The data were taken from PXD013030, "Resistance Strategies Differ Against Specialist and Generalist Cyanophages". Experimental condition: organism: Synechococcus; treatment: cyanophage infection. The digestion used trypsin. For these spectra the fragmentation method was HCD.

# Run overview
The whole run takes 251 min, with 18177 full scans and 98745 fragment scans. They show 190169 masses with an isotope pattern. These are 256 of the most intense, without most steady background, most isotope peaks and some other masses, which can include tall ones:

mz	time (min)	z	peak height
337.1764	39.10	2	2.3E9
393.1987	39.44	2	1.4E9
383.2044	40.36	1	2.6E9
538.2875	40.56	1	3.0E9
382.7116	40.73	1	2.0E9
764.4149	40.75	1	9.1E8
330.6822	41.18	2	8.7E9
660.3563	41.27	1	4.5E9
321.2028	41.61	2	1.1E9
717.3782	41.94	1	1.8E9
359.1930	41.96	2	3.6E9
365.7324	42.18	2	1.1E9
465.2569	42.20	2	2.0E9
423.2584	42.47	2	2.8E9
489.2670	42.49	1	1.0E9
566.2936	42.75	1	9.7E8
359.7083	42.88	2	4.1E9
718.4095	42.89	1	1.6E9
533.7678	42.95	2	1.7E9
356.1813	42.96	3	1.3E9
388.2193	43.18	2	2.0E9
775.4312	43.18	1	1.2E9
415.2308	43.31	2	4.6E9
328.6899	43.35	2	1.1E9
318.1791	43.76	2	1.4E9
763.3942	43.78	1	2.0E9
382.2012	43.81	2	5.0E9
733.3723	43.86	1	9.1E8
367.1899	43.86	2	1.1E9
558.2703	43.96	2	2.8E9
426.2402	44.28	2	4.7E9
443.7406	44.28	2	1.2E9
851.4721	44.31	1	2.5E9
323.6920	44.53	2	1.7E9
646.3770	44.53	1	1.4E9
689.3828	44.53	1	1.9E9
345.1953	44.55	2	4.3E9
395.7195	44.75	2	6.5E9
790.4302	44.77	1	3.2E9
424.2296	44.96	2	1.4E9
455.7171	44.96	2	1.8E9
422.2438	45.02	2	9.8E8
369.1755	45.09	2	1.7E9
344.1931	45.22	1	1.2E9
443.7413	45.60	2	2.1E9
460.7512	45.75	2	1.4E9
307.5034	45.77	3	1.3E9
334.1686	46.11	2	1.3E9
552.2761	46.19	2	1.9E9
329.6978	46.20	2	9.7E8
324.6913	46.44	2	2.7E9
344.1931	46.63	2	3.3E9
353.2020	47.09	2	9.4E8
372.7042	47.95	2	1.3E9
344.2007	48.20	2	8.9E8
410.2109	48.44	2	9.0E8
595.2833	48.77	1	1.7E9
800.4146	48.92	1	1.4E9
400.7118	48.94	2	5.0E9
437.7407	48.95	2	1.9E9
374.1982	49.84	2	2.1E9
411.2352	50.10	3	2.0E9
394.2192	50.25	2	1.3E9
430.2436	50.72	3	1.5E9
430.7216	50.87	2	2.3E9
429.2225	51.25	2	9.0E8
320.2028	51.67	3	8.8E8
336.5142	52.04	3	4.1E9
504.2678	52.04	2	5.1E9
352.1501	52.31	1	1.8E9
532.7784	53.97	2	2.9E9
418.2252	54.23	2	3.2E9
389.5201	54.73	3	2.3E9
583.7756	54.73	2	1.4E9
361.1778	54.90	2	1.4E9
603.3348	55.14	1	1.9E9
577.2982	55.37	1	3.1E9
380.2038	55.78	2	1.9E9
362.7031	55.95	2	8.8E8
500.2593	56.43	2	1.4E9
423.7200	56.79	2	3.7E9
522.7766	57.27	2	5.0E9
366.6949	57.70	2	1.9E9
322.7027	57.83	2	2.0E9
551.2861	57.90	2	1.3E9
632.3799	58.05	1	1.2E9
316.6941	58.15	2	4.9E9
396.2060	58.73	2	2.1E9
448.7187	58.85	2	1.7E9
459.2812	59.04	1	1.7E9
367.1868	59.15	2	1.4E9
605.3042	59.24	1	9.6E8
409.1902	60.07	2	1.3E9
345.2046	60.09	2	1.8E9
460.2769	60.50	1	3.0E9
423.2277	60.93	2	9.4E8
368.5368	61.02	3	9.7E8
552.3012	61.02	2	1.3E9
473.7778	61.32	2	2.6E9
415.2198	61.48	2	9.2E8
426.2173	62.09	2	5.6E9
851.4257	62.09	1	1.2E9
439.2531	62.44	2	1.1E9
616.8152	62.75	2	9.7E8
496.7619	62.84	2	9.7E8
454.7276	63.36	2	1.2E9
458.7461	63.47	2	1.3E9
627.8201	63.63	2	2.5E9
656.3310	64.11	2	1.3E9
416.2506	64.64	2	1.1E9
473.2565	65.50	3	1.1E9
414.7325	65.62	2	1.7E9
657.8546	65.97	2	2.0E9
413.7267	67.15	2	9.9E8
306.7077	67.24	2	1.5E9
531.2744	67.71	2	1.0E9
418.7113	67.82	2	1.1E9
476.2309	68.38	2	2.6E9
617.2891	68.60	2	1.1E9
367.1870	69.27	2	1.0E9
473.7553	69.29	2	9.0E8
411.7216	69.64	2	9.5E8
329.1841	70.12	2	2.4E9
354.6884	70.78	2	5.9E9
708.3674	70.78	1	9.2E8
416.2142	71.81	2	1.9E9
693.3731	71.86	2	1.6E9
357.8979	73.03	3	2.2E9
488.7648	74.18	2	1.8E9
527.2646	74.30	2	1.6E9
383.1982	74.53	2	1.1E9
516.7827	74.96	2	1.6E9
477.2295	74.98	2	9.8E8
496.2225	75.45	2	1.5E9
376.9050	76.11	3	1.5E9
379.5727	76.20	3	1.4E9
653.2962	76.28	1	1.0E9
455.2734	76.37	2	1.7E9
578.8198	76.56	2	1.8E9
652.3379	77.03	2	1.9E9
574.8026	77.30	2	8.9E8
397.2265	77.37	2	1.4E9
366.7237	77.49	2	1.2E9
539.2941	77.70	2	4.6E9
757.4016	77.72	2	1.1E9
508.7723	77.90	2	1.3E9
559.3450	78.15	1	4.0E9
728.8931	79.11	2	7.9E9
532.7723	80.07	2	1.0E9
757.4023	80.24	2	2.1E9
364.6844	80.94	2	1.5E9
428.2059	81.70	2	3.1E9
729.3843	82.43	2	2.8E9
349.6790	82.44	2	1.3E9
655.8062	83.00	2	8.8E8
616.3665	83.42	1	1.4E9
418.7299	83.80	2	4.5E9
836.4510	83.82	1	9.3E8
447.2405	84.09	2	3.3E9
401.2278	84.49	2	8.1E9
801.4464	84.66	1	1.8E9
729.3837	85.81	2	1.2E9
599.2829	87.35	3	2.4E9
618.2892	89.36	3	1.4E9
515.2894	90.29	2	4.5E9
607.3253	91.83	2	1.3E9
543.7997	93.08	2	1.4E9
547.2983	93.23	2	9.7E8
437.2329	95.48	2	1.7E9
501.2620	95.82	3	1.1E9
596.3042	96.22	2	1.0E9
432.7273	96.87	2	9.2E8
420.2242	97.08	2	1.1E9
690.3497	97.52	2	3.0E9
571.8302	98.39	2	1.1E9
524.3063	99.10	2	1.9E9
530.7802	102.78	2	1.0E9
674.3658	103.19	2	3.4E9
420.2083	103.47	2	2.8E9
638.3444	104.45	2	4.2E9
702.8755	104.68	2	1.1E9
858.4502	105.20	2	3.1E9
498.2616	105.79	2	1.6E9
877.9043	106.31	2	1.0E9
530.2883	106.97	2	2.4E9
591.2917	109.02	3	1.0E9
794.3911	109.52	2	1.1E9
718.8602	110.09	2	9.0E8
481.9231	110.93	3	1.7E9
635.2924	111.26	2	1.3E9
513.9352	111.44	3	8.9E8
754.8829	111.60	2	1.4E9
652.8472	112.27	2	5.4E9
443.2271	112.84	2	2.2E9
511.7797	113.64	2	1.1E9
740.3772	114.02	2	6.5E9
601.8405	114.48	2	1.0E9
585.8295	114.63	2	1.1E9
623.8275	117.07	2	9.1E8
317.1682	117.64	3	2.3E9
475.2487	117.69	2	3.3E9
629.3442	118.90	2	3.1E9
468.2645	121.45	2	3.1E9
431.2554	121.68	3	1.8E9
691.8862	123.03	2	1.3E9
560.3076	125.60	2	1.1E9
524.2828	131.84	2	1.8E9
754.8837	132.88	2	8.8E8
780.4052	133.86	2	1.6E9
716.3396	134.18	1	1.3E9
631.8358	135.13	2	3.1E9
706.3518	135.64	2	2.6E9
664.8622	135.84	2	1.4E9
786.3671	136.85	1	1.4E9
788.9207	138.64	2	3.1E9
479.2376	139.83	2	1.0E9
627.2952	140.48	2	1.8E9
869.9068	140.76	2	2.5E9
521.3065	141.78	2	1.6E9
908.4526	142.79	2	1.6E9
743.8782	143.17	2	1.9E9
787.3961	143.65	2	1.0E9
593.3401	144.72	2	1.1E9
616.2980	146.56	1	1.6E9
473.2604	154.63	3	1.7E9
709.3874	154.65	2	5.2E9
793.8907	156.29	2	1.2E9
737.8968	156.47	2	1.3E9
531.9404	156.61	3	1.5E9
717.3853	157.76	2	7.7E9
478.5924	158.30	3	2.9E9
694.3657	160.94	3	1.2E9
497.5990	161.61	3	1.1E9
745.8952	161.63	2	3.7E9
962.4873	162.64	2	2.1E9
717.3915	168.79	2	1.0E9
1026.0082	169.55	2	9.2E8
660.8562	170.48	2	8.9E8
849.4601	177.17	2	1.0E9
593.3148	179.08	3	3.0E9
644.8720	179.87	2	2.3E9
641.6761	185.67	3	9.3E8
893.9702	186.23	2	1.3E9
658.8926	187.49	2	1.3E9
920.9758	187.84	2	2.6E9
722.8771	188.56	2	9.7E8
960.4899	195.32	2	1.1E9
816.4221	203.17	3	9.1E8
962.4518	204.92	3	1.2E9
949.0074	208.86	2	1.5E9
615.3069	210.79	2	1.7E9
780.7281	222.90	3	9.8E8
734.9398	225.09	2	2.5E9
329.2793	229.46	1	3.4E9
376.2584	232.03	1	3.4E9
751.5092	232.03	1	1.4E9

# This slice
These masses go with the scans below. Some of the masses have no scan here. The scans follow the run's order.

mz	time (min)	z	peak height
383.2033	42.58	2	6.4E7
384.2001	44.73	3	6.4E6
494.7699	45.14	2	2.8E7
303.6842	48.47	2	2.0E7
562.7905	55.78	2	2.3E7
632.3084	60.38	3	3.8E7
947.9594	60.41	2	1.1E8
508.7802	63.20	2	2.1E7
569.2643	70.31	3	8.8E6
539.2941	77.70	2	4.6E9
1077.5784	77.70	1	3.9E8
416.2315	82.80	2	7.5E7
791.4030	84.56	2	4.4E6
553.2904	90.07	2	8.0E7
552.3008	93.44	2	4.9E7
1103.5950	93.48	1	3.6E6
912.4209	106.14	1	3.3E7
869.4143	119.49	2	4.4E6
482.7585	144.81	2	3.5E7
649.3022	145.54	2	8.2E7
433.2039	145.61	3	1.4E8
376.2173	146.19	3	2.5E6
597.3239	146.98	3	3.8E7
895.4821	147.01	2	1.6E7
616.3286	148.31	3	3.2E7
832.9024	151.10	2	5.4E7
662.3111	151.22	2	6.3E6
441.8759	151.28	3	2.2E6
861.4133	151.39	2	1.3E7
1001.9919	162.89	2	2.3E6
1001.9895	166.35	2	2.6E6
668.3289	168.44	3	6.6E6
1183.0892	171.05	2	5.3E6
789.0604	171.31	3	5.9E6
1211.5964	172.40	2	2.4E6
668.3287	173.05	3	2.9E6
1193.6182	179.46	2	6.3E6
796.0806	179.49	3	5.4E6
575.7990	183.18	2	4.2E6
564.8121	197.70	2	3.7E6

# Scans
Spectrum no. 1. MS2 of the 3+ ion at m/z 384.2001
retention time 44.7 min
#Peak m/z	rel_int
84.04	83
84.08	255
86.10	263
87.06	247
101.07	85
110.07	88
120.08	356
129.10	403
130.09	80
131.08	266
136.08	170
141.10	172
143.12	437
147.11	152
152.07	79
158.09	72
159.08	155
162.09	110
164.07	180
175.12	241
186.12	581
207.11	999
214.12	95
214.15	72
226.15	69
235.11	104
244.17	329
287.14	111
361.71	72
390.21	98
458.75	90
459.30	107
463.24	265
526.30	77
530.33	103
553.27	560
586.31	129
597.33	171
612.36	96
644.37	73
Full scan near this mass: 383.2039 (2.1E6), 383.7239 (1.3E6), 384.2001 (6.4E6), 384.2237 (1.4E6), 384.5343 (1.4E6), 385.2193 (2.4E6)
Identified fragments: y1 147.11, y2 244.17, y4 459.30, y5 530.33, y6 644.37, y9++ 458.75, b2 235.11, y1-H2O 129.10, y1-NH3 130.09, y2-H2O 226.15, a2 207.11, imm(K-NH3) 84.08, imm(N) 87.06, imm(F) 120.08
Possible identities:
* SFSANNASKPK - near certain

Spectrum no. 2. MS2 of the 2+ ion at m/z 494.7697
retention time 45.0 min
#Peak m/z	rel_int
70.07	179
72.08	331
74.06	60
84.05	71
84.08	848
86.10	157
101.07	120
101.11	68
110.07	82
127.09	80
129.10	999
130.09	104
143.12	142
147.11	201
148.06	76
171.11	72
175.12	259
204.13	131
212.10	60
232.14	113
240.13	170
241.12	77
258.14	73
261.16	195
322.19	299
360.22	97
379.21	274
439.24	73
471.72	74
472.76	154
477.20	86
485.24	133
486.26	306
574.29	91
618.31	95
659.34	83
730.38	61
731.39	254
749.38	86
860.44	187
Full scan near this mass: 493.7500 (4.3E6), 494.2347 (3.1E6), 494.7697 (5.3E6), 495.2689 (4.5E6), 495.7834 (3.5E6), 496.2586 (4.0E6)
Identified fragments: y1 147.11, y2 204.13, y3 261.16, y4 360.22, y6 618.31, y7 731.39, y8 860.44, b2 258.14, y1-H2O 129.10, y1-NH3 130.09, b2-H2O 240.13, b2-NH3 241.12, a1 101.11, prec-NH3++ 486.26, imm(V) 72.08, imm(E-H2O) 84.05, imm(K-NH3) 84.08, imm(L/I) 86.10
Possible identities:
* KEIEEVGGK - near certain

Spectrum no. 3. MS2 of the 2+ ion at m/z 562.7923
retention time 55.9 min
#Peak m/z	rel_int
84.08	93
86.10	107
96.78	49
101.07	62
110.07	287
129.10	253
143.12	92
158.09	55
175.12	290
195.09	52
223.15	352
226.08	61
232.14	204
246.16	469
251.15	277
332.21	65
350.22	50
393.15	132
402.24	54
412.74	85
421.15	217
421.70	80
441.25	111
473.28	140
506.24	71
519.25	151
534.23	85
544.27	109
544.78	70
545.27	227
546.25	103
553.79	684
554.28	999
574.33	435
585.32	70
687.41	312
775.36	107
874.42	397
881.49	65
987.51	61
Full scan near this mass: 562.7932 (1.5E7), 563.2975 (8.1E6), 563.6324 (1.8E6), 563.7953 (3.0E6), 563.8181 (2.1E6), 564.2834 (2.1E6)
Identified fragments: y1 175.12, y2 232.14, y4 402.24, y5 473.28, y6 574.33, y7 687.41, y8++ 412.74, y9 881.49, y9++ 441.25, y1-NH3 158.09, b2-H2O 226.08, b4-NH3 421.15, b5-NH3 534.23, a1 101.07, prec-H2O++ 553.79, prec-NH3++ 554.28, internal-GH 195.09, imm(L/I) 86.10, imm(H) 110.07
Possible identities:
* QDGHLTAAVGR - near certain
Likely also present: HIVVEAEDGR, charge 2, m/z 562.79; its peaks: b2 251.15, b3 350.22, y7 775.36, y8 874.42, y9 987.51

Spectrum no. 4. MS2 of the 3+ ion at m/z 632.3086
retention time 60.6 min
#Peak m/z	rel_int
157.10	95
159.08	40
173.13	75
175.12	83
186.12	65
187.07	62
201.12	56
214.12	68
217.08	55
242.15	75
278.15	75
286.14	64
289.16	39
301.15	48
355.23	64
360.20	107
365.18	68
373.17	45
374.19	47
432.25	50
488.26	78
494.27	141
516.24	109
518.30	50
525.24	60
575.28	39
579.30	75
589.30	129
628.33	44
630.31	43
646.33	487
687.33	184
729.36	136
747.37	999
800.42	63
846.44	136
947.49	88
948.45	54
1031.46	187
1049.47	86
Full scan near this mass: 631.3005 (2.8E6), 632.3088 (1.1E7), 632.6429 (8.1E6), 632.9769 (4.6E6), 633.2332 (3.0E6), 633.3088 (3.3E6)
Identified fragments: y1 175.12, y2 289.16, y3 360.20, y4 488.26, y5 589.30, y6 646.33, y7 747.37, y7++ 374.19, y8 846.44, y9 947.49, b2 157.10, b3 286.14, b4 373.17, b11 1049.47, y7-H2O 729.36, y7-H2O++ 365.18, b11-H2O 1031.46, internal-TG 159.08, internal-TV-CO 173.13, internal-GE 187.07, internal-TV 201.12, internal-ES 217.08, internal-TQA 301.15
Possible identities:
* VGESTTSTGQTVTGTQANR - near certain

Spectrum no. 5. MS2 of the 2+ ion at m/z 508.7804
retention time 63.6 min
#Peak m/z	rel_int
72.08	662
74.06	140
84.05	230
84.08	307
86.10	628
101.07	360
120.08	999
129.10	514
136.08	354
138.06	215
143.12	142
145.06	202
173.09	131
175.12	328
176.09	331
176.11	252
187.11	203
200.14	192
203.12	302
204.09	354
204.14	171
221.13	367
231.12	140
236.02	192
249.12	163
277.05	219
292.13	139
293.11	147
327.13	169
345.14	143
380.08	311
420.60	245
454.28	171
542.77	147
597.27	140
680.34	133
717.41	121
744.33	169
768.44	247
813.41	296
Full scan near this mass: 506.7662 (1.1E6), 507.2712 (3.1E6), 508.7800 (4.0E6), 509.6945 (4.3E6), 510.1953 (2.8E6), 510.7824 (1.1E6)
Identified fragments: no assignments
Possible identities: not identified

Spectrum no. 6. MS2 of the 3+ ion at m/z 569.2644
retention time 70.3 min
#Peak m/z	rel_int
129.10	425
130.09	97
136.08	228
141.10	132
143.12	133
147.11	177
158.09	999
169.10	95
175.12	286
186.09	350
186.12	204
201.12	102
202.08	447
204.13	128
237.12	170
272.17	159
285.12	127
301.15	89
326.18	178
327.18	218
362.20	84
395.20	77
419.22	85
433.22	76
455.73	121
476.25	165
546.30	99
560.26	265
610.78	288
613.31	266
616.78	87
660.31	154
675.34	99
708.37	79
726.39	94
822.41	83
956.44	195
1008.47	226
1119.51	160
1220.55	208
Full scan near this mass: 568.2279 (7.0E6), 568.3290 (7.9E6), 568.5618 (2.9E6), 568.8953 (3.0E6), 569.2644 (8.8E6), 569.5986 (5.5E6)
Identified fragments: no assignments
Possible identities: unassigned

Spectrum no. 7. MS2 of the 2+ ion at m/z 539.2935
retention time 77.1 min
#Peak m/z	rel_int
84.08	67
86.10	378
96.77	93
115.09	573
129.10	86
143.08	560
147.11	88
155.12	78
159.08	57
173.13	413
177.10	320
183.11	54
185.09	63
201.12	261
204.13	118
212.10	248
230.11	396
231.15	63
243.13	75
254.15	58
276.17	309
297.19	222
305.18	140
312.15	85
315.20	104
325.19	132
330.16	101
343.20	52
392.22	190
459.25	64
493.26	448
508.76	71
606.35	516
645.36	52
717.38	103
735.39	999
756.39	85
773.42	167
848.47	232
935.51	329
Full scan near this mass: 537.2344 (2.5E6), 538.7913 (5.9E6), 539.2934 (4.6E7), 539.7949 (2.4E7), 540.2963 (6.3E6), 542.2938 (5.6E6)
Identified fragments: y1 147.11, y2 204.13, y3 305.18, y4 392.22, y5 493.26, y6 606.35, y7 735.39, y8 848.47, y9 935.51, b2 143.08, b3 230.11, b4 343.20, y1-H2O 129.10, y7-H2O 717.38, y9-H2O++ 459.25, b3-H2O 212.10, b4-H2O 325.19, a2 115.09, a4 315.20, internal-AS 159.08, internal-SL-CO 173.13, internal-SL-H2O 183.11, internal-SL 201.12, internal-LE 243.13, internal-SLE-H2O 312.15, internal-SLE 330.16, imm(K-NH3) 84.08, imm(L/I) 86.10
Possible identities:
* AASLEITSTGK - near certain

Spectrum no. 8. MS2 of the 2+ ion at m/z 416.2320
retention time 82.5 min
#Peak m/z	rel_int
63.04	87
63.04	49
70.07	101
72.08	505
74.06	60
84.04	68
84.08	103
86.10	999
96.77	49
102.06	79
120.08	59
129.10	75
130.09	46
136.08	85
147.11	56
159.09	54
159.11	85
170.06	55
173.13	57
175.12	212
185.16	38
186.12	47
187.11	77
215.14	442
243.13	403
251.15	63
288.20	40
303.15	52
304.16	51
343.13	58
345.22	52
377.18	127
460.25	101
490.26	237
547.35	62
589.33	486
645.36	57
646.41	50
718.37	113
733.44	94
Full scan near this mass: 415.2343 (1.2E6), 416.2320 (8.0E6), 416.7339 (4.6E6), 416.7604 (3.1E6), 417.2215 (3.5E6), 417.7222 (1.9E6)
Identified fragments: y1 175.12, y3 377.18, y4 490.26, y5 589.33, y6 718.37, b2 243.13, a2 215.14, imm(V) 72.08, imm(E-H2O) 84.04, imm(L/I) 86.10, imm(E) 102.06
Possible identities:
* LEVLSDR - near certain

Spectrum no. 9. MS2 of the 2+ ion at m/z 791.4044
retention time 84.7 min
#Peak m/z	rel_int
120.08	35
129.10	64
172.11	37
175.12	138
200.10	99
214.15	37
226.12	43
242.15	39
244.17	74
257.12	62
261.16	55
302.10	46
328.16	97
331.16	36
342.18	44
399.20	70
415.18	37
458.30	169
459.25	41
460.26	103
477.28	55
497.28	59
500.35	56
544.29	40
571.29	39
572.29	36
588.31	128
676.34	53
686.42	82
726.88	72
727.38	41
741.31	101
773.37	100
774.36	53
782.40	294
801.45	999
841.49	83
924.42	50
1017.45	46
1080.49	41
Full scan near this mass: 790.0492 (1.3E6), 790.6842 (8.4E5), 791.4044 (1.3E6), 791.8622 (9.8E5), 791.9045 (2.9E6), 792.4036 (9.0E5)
Identified fragments: y1 175.12, y5 544.29, y8 841.49, y13++ 726.88, b6 741.31, y3-NH3 342.18, prec-H2O++ 782.40, internal-LAG 242.15, internal-AGQ 257.12
Possible identities:
* ERENPDLLAGQPSR - very likely

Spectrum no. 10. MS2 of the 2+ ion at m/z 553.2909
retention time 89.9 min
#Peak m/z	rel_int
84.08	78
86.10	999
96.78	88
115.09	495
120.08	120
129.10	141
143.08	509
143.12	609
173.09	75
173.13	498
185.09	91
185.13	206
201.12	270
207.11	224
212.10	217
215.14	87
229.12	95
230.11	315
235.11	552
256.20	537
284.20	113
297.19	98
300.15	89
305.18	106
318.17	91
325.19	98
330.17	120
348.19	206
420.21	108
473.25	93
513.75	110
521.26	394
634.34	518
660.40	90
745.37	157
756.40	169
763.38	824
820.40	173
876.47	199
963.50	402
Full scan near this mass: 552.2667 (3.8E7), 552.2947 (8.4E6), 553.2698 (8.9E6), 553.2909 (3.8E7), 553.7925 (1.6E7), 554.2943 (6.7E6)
Compared with scan 7, this peptide measures about 27.99 Da heavier. Shared peaks include scan 7's b2, b3 and y3. Moved by the same mass: that scan's y4 to 420.21, y5 to 521.26, y6 to 634.34, y7 to 763.38, y8 to 876.47.
Identified fragments: y3 305.18, y4 420.21, y5 521.26, y6 634.34, y7 763.38, y8 876.47, y9 963.50, b2 143.08, b3 230.11, y1-H2O 129.10, y7-H2O 745.37, y9-H2O++ 473.25, b3-H2O 212.10, b4-H2O 325.19, a2 115.09, internal-SL-CO 173.13, internal-SL 201.12, internal-IT 215.14, internal-SLE 330.17, imm(K-NH3) 84.08, imm(L/I) 86.10
Possible identities:
* AASLEITS(+27.99)TGK - likely
* AASLEIT(+27.99)STGK - long shot
* AASLEITST(+27.99)GK - long shot

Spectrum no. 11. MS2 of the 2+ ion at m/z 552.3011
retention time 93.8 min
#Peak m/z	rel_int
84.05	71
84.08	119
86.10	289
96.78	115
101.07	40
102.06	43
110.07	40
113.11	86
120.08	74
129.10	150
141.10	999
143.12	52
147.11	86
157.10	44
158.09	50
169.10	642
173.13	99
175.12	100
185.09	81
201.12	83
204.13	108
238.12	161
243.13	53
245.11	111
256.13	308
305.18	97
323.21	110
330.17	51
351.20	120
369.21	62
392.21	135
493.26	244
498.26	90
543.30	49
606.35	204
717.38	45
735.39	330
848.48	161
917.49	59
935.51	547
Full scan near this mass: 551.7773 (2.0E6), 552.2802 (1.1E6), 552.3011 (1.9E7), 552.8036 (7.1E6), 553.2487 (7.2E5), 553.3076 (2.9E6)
Compared with scan 7, this peptide measures about 26.02 Da heavier. The peaks in common include scan 7's y2, y3, y4, y5, y6, y7, y8 and y9. Moved by the same mass: that scan's b2 to 169.10, b3 to 256.13, b4 to 369.21.
Identified fragments: y1 147.11, y2 204.13, y3 305.18, y4 392.21, y5 493.26, y6 606.35, y7 735.39, y8 848.48, y9 935.51, b2 169.10, b3 256.13, b4 369.21, b5 498.26, y1-H2O 129.10, y7-H2O 717.38, y9-H2O 917.49, b3-H2O 238.12, b4-H2O 351.20, a2 141.10, prec-H2O++ 543.30, internal-SL-CO 173.13, internal-SL 201.12, internal-LE 243.13, internal-SLE 330.17, imm(E-H2O) 84.05, imm(K-NH3) 84.08, imm(L/I) 86.10, imm(E) 102.06
Possible identities:
* (+26.02)-AASLEITSTGK - very likely

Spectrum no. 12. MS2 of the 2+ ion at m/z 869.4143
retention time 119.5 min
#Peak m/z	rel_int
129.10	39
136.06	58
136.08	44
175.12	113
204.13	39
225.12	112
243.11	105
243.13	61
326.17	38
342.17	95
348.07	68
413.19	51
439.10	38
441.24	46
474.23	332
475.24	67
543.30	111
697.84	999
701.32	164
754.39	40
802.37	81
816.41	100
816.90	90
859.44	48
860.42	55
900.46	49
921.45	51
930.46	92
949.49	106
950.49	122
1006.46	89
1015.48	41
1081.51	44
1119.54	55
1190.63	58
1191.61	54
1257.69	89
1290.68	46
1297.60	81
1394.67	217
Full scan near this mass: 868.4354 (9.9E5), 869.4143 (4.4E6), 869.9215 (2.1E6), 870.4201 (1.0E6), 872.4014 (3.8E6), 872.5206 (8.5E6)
Identified fragments: y2 204.13, y6 701.32, y7 802.37, y9 1006.46, y10 1119.54, y1-H2O 129.10
Possible identities:
* AIAM(+15.99)SELGFTPNND(+57.02)GK - long shot

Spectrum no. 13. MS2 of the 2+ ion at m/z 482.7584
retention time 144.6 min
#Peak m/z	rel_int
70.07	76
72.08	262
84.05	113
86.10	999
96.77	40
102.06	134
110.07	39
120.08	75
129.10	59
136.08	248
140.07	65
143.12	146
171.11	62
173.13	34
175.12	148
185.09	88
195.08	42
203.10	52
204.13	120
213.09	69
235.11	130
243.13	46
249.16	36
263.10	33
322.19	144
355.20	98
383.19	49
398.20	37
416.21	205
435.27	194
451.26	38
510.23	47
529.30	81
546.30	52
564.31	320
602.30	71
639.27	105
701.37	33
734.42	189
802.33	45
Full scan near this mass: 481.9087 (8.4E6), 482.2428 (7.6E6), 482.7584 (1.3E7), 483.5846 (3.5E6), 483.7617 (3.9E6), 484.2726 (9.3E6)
Identified fragments: y1 175.12, y2 322.19, y3 435.27, y4 564.31, y6 734.42, y4-H2O 546.30, b2-H2O 213.09, b4-H2O 383.19, a1 102.06, a2 203.10, internal-GL-CO 143.12, internal-GL 171.11, internal-LE 243.13, imm(E-H2O) 84.05, imm(L/I) 86.10, imm(F) 120.08
Possible identities:
* ETGLELFR - near certain

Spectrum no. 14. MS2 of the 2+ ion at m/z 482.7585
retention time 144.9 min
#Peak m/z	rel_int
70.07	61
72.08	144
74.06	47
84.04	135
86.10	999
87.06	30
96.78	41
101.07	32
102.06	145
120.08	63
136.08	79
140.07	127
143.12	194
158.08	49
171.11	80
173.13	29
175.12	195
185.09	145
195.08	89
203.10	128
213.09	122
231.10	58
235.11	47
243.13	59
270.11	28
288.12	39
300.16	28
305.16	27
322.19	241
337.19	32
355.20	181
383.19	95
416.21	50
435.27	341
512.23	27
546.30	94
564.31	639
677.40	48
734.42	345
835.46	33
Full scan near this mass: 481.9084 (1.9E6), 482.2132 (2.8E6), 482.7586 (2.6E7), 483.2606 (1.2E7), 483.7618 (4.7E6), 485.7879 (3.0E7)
The same precursor as scan 13 and at about the same time. The peaks in common include scan 13's y1, y2, y3, y4 and y6.
Identified fragments: y1 175.12, y2 322.19, y3 435.27, y4 564.31, y5 677.40, y6 734.42, y7 835.46, b2 231.10, b3 288.12, y2-NH3 305.16, y4-H2O 546.30, b2-H2O 213.09, b3-H2O 270.11, b4-H2O 383.19, b5-H2O 512.23, a1 102.06, a2 203.10, internal-GL-CO 143.12, internal-GL 171.11, internal-LE 243.13, internal-GLE 300.16, imm(T) 74.06, imm(E-H2O) 84.04, imm(L/I) 86.10, imm(F) 120.08
Possible identities:
* ETGLELFR - near certain

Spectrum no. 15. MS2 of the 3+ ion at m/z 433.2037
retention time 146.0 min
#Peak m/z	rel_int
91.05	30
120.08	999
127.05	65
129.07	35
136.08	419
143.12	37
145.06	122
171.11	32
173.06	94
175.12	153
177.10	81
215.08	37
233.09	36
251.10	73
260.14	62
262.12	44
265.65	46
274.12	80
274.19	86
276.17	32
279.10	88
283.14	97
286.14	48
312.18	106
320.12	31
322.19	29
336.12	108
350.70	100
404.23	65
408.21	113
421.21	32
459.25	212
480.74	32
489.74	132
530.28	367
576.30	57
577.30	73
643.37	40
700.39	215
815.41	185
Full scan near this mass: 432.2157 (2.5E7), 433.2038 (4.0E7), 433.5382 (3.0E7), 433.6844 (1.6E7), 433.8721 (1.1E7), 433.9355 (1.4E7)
Identified fragments: y1 175.12, y2 312.18, y3 459.25, y4 530.28, y4++ 265.65, y5 643.37, y5++ 322.19, y6 700.39, y6++ 350.70, y7 815.41, y7++ 408.21, y8++ 489.74, b2 173.06, b3 320.12, y8-H2O++ 480.74, a2 145.06, internal-GL-CO 143.12, internal-GL 171.11, internal-YD-CO 251.10, internal-YD 279.10, internal-DGL 286.14, internal-YDG 336.12, imm(F) 120.08, imm(Y) 136.08
Possible identities:
* DGFYDGLAFHR - near certain

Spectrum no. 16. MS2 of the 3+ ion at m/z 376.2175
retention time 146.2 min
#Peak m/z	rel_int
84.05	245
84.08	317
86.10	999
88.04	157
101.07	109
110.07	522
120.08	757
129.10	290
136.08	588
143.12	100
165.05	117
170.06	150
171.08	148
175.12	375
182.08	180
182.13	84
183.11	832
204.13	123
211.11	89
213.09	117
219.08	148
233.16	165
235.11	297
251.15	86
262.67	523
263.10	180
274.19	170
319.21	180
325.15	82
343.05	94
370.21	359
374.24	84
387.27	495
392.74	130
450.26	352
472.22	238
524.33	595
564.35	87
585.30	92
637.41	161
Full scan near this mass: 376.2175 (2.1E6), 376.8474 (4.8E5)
Identified fragments: y1 175.12, y2 274.19, y3 387.27, y4 524.33, y4++ 262.67, y5 637.41, y5++ 319.21, y6++ 392.74, y7++ 450.26, b2-NH3 211.11, b3-H2O 325.15, b4-H2O 472.22, b5-H2O 585.30, a1 101.07, prec-H2O+++ 370.21, internal-DF-CO 235.11, internal-IH 251.15, internal-DF 263.10, imm(Q-NH3) 84.05, imm(L/I) 86.10, imm(D) 88.04, imm(H) 110.07, imm(F) 120.08
Possible identities:
* QVDFIHLVR - near certain

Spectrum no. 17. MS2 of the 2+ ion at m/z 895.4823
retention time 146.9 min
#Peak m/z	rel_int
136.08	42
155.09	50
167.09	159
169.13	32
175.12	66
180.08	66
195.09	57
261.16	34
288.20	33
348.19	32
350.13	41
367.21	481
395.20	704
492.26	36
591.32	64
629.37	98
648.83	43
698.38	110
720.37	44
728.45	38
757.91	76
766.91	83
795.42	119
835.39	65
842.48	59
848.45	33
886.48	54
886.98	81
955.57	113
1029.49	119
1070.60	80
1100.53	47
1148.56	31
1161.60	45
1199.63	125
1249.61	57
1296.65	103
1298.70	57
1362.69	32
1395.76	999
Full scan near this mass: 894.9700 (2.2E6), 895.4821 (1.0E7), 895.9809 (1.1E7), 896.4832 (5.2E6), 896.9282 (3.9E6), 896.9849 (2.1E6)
Identified fragments: y1 175.12, y2 288.20, y7 629.37, y8 728.45, y9 842.48, y10 955.57, y11 1070.60, y12 1199.63, y13 1298.70, y14 1395.76, y14++ 698.38, y15++ 766.91, y16++ 795.42, b4 395.20, b5 492.26, b6 591.32, b7 720.37, b8 835.39, b11 1161.60, y15-H2O++ 757.91, a4 367.21, prec-H2O++ 886.48, prec-NH3++ 886.98, internal-GH-CO 167.09, internal-GH 195.09
Possible identities:
* SLGHPVEDLNVGGGLGIR - near certain

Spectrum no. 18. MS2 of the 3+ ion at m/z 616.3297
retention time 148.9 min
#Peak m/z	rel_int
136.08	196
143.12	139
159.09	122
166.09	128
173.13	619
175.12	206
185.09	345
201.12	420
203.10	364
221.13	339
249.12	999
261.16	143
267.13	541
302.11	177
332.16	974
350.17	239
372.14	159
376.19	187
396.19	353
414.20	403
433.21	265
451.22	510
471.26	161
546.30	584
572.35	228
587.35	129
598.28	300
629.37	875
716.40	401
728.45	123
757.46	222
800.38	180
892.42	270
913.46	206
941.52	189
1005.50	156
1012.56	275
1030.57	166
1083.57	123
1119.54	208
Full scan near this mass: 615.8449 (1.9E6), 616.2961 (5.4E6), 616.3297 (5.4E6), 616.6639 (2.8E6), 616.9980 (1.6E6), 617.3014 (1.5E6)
Identified fragments: y1 175.12, y6 572.35, y7 629.37, y8 728.45, b2 201.12, b8 892.42, b9 1005.50, b10 1119.54, a2 173.13
Possible identities:
* SLGH(+57.02)PVEDLNVGGGLGIR - long shot
* SLGHPVED(+57.02)LNVGGGLGIR - long shot
* SLGHPVE(+57.02)DLNVGGGLGIR - long shot
* (+57.02)-SLGHPVEDLNVGGGLGIR - long shot

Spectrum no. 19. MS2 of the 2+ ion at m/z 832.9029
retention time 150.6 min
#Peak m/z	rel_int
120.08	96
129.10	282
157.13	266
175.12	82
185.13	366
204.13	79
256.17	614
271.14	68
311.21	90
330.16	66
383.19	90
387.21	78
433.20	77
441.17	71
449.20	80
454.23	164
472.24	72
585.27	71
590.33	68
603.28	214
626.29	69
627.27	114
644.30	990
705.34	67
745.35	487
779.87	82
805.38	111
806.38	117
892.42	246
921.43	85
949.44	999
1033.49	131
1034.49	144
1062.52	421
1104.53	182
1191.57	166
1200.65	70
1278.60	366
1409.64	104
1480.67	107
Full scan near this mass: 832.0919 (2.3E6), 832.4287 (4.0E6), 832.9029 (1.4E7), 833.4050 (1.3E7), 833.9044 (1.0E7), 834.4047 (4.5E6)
Identified fragments: y2 204.13, y4 433.20, y6 644.30, y7 745.35, y8 892.42, y9 949.44, y10 1062.52, y11 1191.57, y12 1278.60, y13 1409.64, y14 1480.67, b2 185.13, b3 256.17, b4 387.21, b6 603.28, y1-H2O 129.10, y6-H2O 626.29, y6-NH3 627.27, b6-H2O 585.27, a2 157.13, internal-SEL 330.16, internal-PNND 441.17, imm(F) 120.08
Possible identities:
* AIAMSELGFTPNNDGK - near certain

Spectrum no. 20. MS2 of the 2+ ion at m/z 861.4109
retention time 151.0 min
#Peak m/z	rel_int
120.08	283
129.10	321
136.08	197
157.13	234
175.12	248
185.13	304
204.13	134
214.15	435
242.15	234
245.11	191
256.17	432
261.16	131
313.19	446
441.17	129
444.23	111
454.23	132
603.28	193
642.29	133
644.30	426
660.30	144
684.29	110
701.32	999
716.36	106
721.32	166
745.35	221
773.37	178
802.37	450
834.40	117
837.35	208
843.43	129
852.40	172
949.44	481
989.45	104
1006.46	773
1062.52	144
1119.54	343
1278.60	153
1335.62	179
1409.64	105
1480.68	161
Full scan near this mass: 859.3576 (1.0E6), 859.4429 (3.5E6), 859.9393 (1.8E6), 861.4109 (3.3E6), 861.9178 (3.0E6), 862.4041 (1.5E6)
Compared with scan 19, the neutral mass is about 57.02 Da heavier. Shared peaks include that scan's y2, y6, y7, y9, y10, y12, y13 and y14. Moved by the same mass: that scan's b2 to 242.15, b3 to 313.19, b4 to 444.23, b6 to 660.30.
Identified fragments: y2 204.13, y6 644.30, y7 745.35, y9 949.44, y10 1062.52, y12 1278.60, y13 1409.64, y14 1480.68, b2 242.15, b3 313.19, b4 444.23, b6 660.30, y1-H2O 129.10, b6-H2O 642.29, a2 214.15, prec-H2O++ 852.40, internal-PNND 441.17, imm(F) 120.08
Possible identities:
* (+57.02)-AIAMSELGFTPNNDGK - likely

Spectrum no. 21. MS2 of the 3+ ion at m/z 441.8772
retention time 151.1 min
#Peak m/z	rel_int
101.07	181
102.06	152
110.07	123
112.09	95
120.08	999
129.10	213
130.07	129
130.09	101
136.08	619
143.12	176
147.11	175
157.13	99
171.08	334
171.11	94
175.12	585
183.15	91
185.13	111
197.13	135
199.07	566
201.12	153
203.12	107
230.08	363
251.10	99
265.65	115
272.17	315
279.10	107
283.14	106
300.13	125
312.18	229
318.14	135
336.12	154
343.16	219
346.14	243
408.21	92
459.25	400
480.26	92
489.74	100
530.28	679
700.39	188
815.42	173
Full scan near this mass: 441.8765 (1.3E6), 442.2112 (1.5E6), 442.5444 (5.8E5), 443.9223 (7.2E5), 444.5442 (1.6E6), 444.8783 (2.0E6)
Against scan 15, this peptide measures about 26.02 Da heavier. Recurring here: that scan's y2, y3, y4, y4++, y6, y7, y7++ and y8++. Moved by the same mass: scan 15's b2 to 199.07, b3 to 346.14.
Identified fragments: y1 175.12, y2 312.18, y3 459.25, y4 530.28, y4++ 265.65, y6 700.39, y7 815.42, y7++ 408.21, y8++ 489.74, b2 199.07, b3 346.14, a2 171.08, a3 318.14, internal-GL-CO 143.12, internal-LA-CO 157.13, internal-GL 171.11, internal-LA 185.13, internal-YD-CO 251.10, internal-YD 279.10, internal-YDG 336.12, imm(H) 110.07, imm(R-NH3) 112.09, imm(F) 120.08, imm(Y) 136.08
Possible identities:
* (+26.02)-DGFYDGLAFHR - very likely

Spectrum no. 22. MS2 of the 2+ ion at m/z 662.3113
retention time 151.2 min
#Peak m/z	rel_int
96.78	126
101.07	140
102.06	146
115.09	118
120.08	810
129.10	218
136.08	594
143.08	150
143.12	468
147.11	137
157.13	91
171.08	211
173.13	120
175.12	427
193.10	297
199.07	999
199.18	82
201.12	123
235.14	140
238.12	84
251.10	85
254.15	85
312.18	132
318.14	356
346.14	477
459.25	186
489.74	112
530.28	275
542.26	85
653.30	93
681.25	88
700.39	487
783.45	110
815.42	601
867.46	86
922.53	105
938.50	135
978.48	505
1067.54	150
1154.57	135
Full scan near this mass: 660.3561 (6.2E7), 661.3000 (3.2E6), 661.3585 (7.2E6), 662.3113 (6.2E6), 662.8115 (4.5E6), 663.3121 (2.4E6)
Same neutral mass as scan 21, in a different charge state and at about the same time. Recurring here: that scan's b3, y1, y2, y3, y4, y6, y7 and y8++.
Identified fragments: y1 175.12, y2 312.18, y3 459.25, y4 530.28, y6 700.39, y7 815.42, y8 978.48, y8++ 489.74, b2 199.07, b3 346.14, b6 681.25, a2 171.08, a3 318.14, prec-H2O++ 653.30, imm(F) 120.08, imm(Y) 136.08
Possible identities:
* (+26.02)-DGFYDGLAFHR - very likely

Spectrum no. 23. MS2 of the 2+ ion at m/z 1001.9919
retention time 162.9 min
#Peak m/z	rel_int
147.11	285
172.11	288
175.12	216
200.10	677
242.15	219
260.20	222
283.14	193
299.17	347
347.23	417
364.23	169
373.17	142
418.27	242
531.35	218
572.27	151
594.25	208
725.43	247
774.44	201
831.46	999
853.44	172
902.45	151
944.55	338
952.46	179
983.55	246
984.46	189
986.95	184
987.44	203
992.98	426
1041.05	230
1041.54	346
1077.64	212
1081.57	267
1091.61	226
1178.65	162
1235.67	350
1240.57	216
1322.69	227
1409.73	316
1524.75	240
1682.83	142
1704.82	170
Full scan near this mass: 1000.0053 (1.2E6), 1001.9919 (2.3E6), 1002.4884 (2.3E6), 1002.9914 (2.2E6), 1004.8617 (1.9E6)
Identified fragments: y1 147.11, y2 260.20, y3 347.23, y4 418.27, y5 531.35, y8 774.44, y9 831.46, y11 1091.61, prec-H2O++ 992.98
Possible identities:
* KAVSADSSGAFIGGGELASLK with a calcium ion in place of two protons (+37.947 Da); the site is not settled - toss-up

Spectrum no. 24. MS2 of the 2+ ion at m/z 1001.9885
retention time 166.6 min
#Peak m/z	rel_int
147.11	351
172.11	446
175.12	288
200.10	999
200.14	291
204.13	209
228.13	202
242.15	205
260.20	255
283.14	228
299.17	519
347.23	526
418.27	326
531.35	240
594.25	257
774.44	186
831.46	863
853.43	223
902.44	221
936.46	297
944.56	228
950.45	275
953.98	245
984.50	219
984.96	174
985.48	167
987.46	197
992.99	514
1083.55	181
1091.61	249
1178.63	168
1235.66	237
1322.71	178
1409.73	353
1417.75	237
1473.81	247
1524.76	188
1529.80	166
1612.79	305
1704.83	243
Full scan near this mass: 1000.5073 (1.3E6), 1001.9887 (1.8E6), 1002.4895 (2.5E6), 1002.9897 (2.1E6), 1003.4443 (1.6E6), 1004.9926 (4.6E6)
Identified fragments: y1 147.11, y2 260.20, y3 347.23, y4 418.27, y5 531.35, y8 774.44, y9 831.46, y11 1091.61, b2 200.14, prec-H2O++ 992.99, internal-IGG 228.13
Possible identities:
* KAVSADSSGAFIGGGELASLK with a calcium ion in place of two protons (+37.947 Da); the site is not settled - very likely

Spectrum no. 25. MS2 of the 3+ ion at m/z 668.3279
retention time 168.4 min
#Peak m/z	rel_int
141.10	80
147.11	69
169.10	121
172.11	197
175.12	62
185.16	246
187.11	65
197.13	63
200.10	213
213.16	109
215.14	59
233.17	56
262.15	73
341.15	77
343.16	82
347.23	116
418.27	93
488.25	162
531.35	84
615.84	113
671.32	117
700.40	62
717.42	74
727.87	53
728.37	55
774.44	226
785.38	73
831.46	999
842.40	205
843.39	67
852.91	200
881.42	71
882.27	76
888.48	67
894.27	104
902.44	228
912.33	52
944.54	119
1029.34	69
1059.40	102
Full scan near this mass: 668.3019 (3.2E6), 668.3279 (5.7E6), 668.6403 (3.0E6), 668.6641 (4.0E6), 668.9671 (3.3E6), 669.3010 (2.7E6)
The same neutral mass as scan 24, at another charge, but 2 min later. The peaks in common include that scan's y1, y3, y4, y5, y8 and y9.
Identified fragments: y1 147.11, y3 347.23, y4 418.27, y5 531.35, y7 717.42, y8 774.44, y9 831.46, y10 944.54, y18++ 852.91, y19++ 902.44, y7-NH3 700.40, b3-H2O++ 141.10, internal-VS-H2O 169.10, internal-VS 187.11
Possible identities:
* KAVSADSSGAFIGGGELASLK + a calcium ion in place of two protons (+37.947 Da) (site open) - very likely

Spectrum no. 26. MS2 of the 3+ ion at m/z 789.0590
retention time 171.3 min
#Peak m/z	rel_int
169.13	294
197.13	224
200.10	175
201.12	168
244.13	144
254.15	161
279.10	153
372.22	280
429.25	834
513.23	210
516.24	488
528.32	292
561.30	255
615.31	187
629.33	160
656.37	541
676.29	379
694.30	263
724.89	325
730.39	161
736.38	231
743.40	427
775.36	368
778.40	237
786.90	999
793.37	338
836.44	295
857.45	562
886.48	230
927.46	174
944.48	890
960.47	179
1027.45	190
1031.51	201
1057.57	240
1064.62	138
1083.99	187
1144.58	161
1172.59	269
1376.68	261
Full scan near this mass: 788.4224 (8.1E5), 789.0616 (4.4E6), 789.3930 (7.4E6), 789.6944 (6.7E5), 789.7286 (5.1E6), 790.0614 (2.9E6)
Identified fragments: y4 372.22, y5 429.25, y6 528.32, y8 656.37, y9 743.40, y10 857.45, y11 944.48, y12 1057.57, y13 1172.59, y15 1376.68, y17++ 786.90, y18++ 836.44, b2 279.10, b6 694.30, b7 793.37, y2-NH3 201.12, y11-NH3 927.46, y17-NH3++ 778.40, b6-H2O 676.29, b7-H2O 775.36, internal-VP-CO 169.13, internal-VP 197.13, internal-PVG 254.15, internal-PVGFD 516.24, internal-PVGFDL 629.33
Possible identities:
* YDSQTVVPVGFDLSNSGAVGPGAK - near certain

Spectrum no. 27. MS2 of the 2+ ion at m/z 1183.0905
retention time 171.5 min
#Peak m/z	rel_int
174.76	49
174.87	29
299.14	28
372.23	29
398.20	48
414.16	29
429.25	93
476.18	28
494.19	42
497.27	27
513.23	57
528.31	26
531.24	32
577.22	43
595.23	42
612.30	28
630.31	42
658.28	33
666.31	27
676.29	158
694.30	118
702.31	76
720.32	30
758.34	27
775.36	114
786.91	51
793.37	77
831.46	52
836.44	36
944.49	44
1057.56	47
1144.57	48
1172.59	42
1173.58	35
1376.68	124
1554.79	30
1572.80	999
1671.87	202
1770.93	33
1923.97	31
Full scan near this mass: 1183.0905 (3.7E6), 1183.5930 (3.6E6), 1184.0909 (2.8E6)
Same neutral mass as scan 26, in a different charge state and at about the same time. Shared peaks include that scan's y5, y6, y11, y12, y13, y15, y17++ and y18++.
Identified fragments: y4 372.23, y5 429.25, y6 528.31, y11 944.49, y12 1057.56, y13 1172.59, y15 1376.68, y17 1572.80, y17++ 786.91, y18 1671.87, y18++ 836.44, y19 1770.93, b4 494.19, b5 595.23, b6 694.30, b7 793.37, y17-H2O 1554.79, b4-H2O 476.18, b5-H2O 577.22, b6-H2O 676.29, b7-H2O 775.36, a6 666.31
Possible identities:
* YDSQTVVPVGFDLSNSGAVGPGAK - very likely

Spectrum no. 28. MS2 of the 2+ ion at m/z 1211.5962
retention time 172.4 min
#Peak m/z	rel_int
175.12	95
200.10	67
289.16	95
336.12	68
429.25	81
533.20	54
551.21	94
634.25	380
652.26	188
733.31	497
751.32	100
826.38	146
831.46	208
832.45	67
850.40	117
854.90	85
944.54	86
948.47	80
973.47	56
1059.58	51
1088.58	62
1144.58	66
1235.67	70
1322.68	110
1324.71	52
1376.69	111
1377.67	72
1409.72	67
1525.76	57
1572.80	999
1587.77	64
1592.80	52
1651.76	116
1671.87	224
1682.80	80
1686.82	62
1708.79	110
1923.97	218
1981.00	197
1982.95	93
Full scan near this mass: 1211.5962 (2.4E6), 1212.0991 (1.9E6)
Identified fragments: y5 429.25, y15 1376.69, y17 1572.80, y18 1671.87, b2 336.12, b4 551.21, b5 652.26, b6 751.32, b7 850.40, b4-H2O 533.20, b5-H2O 634.25, b6-H2O 733.31
Possible identities:
* (+57.02)-YDSQTVVPVGFDLSNSGAVGPGAK - long shot

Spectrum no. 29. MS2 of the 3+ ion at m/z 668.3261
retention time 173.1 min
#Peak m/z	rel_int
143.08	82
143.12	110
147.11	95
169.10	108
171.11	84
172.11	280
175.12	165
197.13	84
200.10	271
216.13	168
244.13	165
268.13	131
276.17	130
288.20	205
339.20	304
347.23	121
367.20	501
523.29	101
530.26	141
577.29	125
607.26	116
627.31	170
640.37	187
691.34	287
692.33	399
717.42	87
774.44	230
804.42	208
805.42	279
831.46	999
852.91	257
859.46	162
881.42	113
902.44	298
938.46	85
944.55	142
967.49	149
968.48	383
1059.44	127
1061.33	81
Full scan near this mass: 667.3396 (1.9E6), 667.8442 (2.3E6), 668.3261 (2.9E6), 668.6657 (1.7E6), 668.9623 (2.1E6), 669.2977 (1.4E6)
Identified fragments: y1 147.11, y3 347.23, y7 717.42, y8 774.44, y9 831.46, y10 944.55, y18++ 852.91, y19++ 902.44, b11 1059.44
Possible identities:
* KAVSADSSGAFIGGGELASLK, carrying a calcium ion in place of two protons (+37.947 Da) at an undetermined site - toss-up

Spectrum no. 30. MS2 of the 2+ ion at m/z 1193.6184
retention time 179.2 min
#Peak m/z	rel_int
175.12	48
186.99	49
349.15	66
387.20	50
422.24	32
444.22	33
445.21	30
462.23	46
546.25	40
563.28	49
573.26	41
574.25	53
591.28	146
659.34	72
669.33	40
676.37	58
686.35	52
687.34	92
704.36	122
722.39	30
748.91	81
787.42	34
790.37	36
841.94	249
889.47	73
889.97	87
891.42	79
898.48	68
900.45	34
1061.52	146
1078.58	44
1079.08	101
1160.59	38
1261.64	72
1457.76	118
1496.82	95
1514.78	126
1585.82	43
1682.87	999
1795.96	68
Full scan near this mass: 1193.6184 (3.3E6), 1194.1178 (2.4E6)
Identified fragments: y1 175.12, y3 387.20, y8 790.37, y9 891.42, y11 1061.52, y12 1160.59, y13 1261.64, y15 1457.76, y16 1514.78, y17 1585.82, y18 1682.87, y18++ 841.94, y19 1795.96, y19++ 898.48, b5 591.28, b6 704.36, y19-NH3++ 889.97, b5-H2O 573.26, b5-NH3 574.25, b6-H2O 686.35, b6-NH3 687.34, a5 563.28, a6 676.37, internal-SNF 349.15, internal-PAGPV 422.24, internal-SNFL 462.23
Possible identities:
* LESNFLPAGPVTVGITSGASTPDR - near certain

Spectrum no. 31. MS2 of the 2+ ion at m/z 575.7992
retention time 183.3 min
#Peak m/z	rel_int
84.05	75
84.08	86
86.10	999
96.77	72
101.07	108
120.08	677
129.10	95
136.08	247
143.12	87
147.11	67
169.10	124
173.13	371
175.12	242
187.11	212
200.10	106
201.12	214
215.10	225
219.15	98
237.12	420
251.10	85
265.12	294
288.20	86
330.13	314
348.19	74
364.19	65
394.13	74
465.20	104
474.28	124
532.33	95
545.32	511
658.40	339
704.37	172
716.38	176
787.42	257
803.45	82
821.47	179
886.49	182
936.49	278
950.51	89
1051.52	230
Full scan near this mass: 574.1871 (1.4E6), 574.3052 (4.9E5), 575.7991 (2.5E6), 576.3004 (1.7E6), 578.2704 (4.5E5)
Identified fragments: y1 175.12, y2 288.20, y3 474.28, y4 545.32, y5 658.40, y6 821.47, y7 936.49, y8 1051.52, b2 215.10, b3 330.13, a2 187.11, internal-YIA 348.19, internal-DDY 394.13, imm(L/I) 86.10, imm(Y) 136.08
Possible identities:
* VDDYIAWLR - near certain

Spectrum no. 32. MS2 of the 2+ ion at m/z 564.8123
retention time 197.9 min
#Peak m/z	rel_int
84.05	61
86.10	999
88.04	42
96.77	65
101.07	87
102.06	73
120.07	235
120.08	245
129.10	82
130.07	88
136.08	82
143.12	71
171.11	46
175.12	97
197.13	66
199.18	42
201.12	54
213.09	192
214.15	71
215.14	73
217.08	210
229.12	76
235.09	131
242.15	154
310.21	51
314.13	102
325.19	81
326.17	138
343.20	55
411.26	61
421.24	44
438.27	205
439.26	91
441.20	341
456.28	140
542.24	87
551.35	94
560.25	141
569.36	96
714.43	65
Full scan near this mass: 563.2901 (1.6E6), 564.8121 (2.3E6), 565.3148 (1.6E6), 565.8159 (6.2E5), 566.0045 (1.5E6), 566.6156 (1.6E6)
Identified fragments: y1 120.07, y2 235.09, y5 560.25, b2 242.15, b3 343.20, b4 456.28, b5 569.36, y1-H2O 102.06, y2-H2O 217.08, y5-H2O 542.24, b3-H2O 325.19, b3-NH3 326.17, b4-H2O 438.27, b4-NH3 439.26, b5-H2O 551.35, a1 101.07, a2 214.15, internal-LT-H2O 197.13, internal-DL-CO 201.12, internal-PD 213.09, internal-LT 215.14, internal-DL 229.12, internal-PDLD 441.20, imm(Q-NH3) 84.05, imm(L/I) 86.10, imm(D) 88.04
Possible identities:
* QLTLIPDLDT - near certain

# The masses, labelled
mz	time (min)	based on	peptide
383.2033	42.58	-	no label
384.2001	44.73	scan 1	SFSANNASKPK
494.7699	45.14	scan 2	KEIEEVGGK
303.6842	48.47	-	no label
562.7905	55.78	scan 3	QDGHLTAAVGR
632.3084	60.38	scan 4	VGESTTSTGQTVTGTQANR
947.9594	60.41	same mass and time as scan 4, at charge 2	VGESTTSTGQTVTGTQANR
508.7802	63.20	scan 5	no label
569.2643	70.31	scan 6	no label
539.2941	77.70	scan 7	AASLEITSTGK
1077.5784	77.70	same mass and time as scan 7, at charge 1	AASLEITSTGK
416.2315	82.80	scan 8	LEVLSDR
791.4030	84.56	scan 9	ERENPDLLAGQPSR
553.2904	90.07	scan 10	AASLEITS(+27.99)TGK (site uncertain)
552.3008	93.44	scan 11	(+26.02)-AASLEITSTGK
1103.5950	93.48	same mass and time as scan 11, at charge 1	(+26.02)-AASLEITSTGK
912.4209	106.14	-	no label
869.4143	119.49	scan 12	AIAM(+15.99)SELGFTPNND(+57.02)GK (only a guess)
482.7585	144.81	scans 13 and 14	ETGLELFR
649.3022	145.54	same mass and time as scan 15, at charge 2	DGFYDGLAFHR
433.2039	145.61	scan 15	DGFYDGLAFHR
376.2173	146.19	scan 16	QVDFIHLVR
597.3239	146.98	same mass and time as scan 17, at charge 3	SLGHPVEDLNVGGGLGIR
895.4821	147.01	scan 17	SLGHPVEDLNVGGGLGIR
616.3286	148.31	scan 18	SLGH(+57.02)PVEDLNVGGGLGIR (only a guess)
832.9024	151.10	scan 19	AIAMSELGFTPNNDGK
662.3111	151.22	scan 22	(+26.02)-DGFYDGLAFHR
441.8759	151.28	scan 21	(+26.02)-DGFYDGLAFHR
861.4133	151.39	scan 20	(+57.02)-AIAMSELGFTPNNDGK (uncertain)
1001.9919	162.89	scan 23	KAVSADSSGAFIGGGELASLK with a calcium ion in place of two protons (+37.947 Da); the site is not settled (only a guess)
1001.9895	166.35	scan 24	KAVSADSSGAFIGGGELASLK + a calcium ion in place of two protons (+37.947 Da) (site open)
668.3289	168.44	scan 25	KAVSADSSGAFIGGGELASLK + a calcium ion in place of two protons (+37.947 Da) (site open)
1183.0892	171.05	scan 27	YDSQTVVPVGFDLSNSGAVGPGAK
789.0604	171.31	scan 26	YDSQTVVPVGFDLSNSGAVGPGAK
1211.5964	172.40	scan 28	(+57.02)-YDSQTVVPVGFDLSNSGAVGPGAK (only a guess)
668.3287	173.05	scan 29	KAVSADSSGAFIGGGELASLK with a calcium ion in place of two protons (+37.947 Da) (unlocalised) (only a guess)
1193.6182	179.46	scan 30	LESNFLPAGPVTVGITSGASTPDR
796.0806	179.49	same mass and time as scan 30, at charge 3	LESNFLPAGPVTVGITSGASTPDR
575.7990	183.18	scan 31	VDDYIAWLR
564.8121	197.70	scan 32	QLTLIPDLDT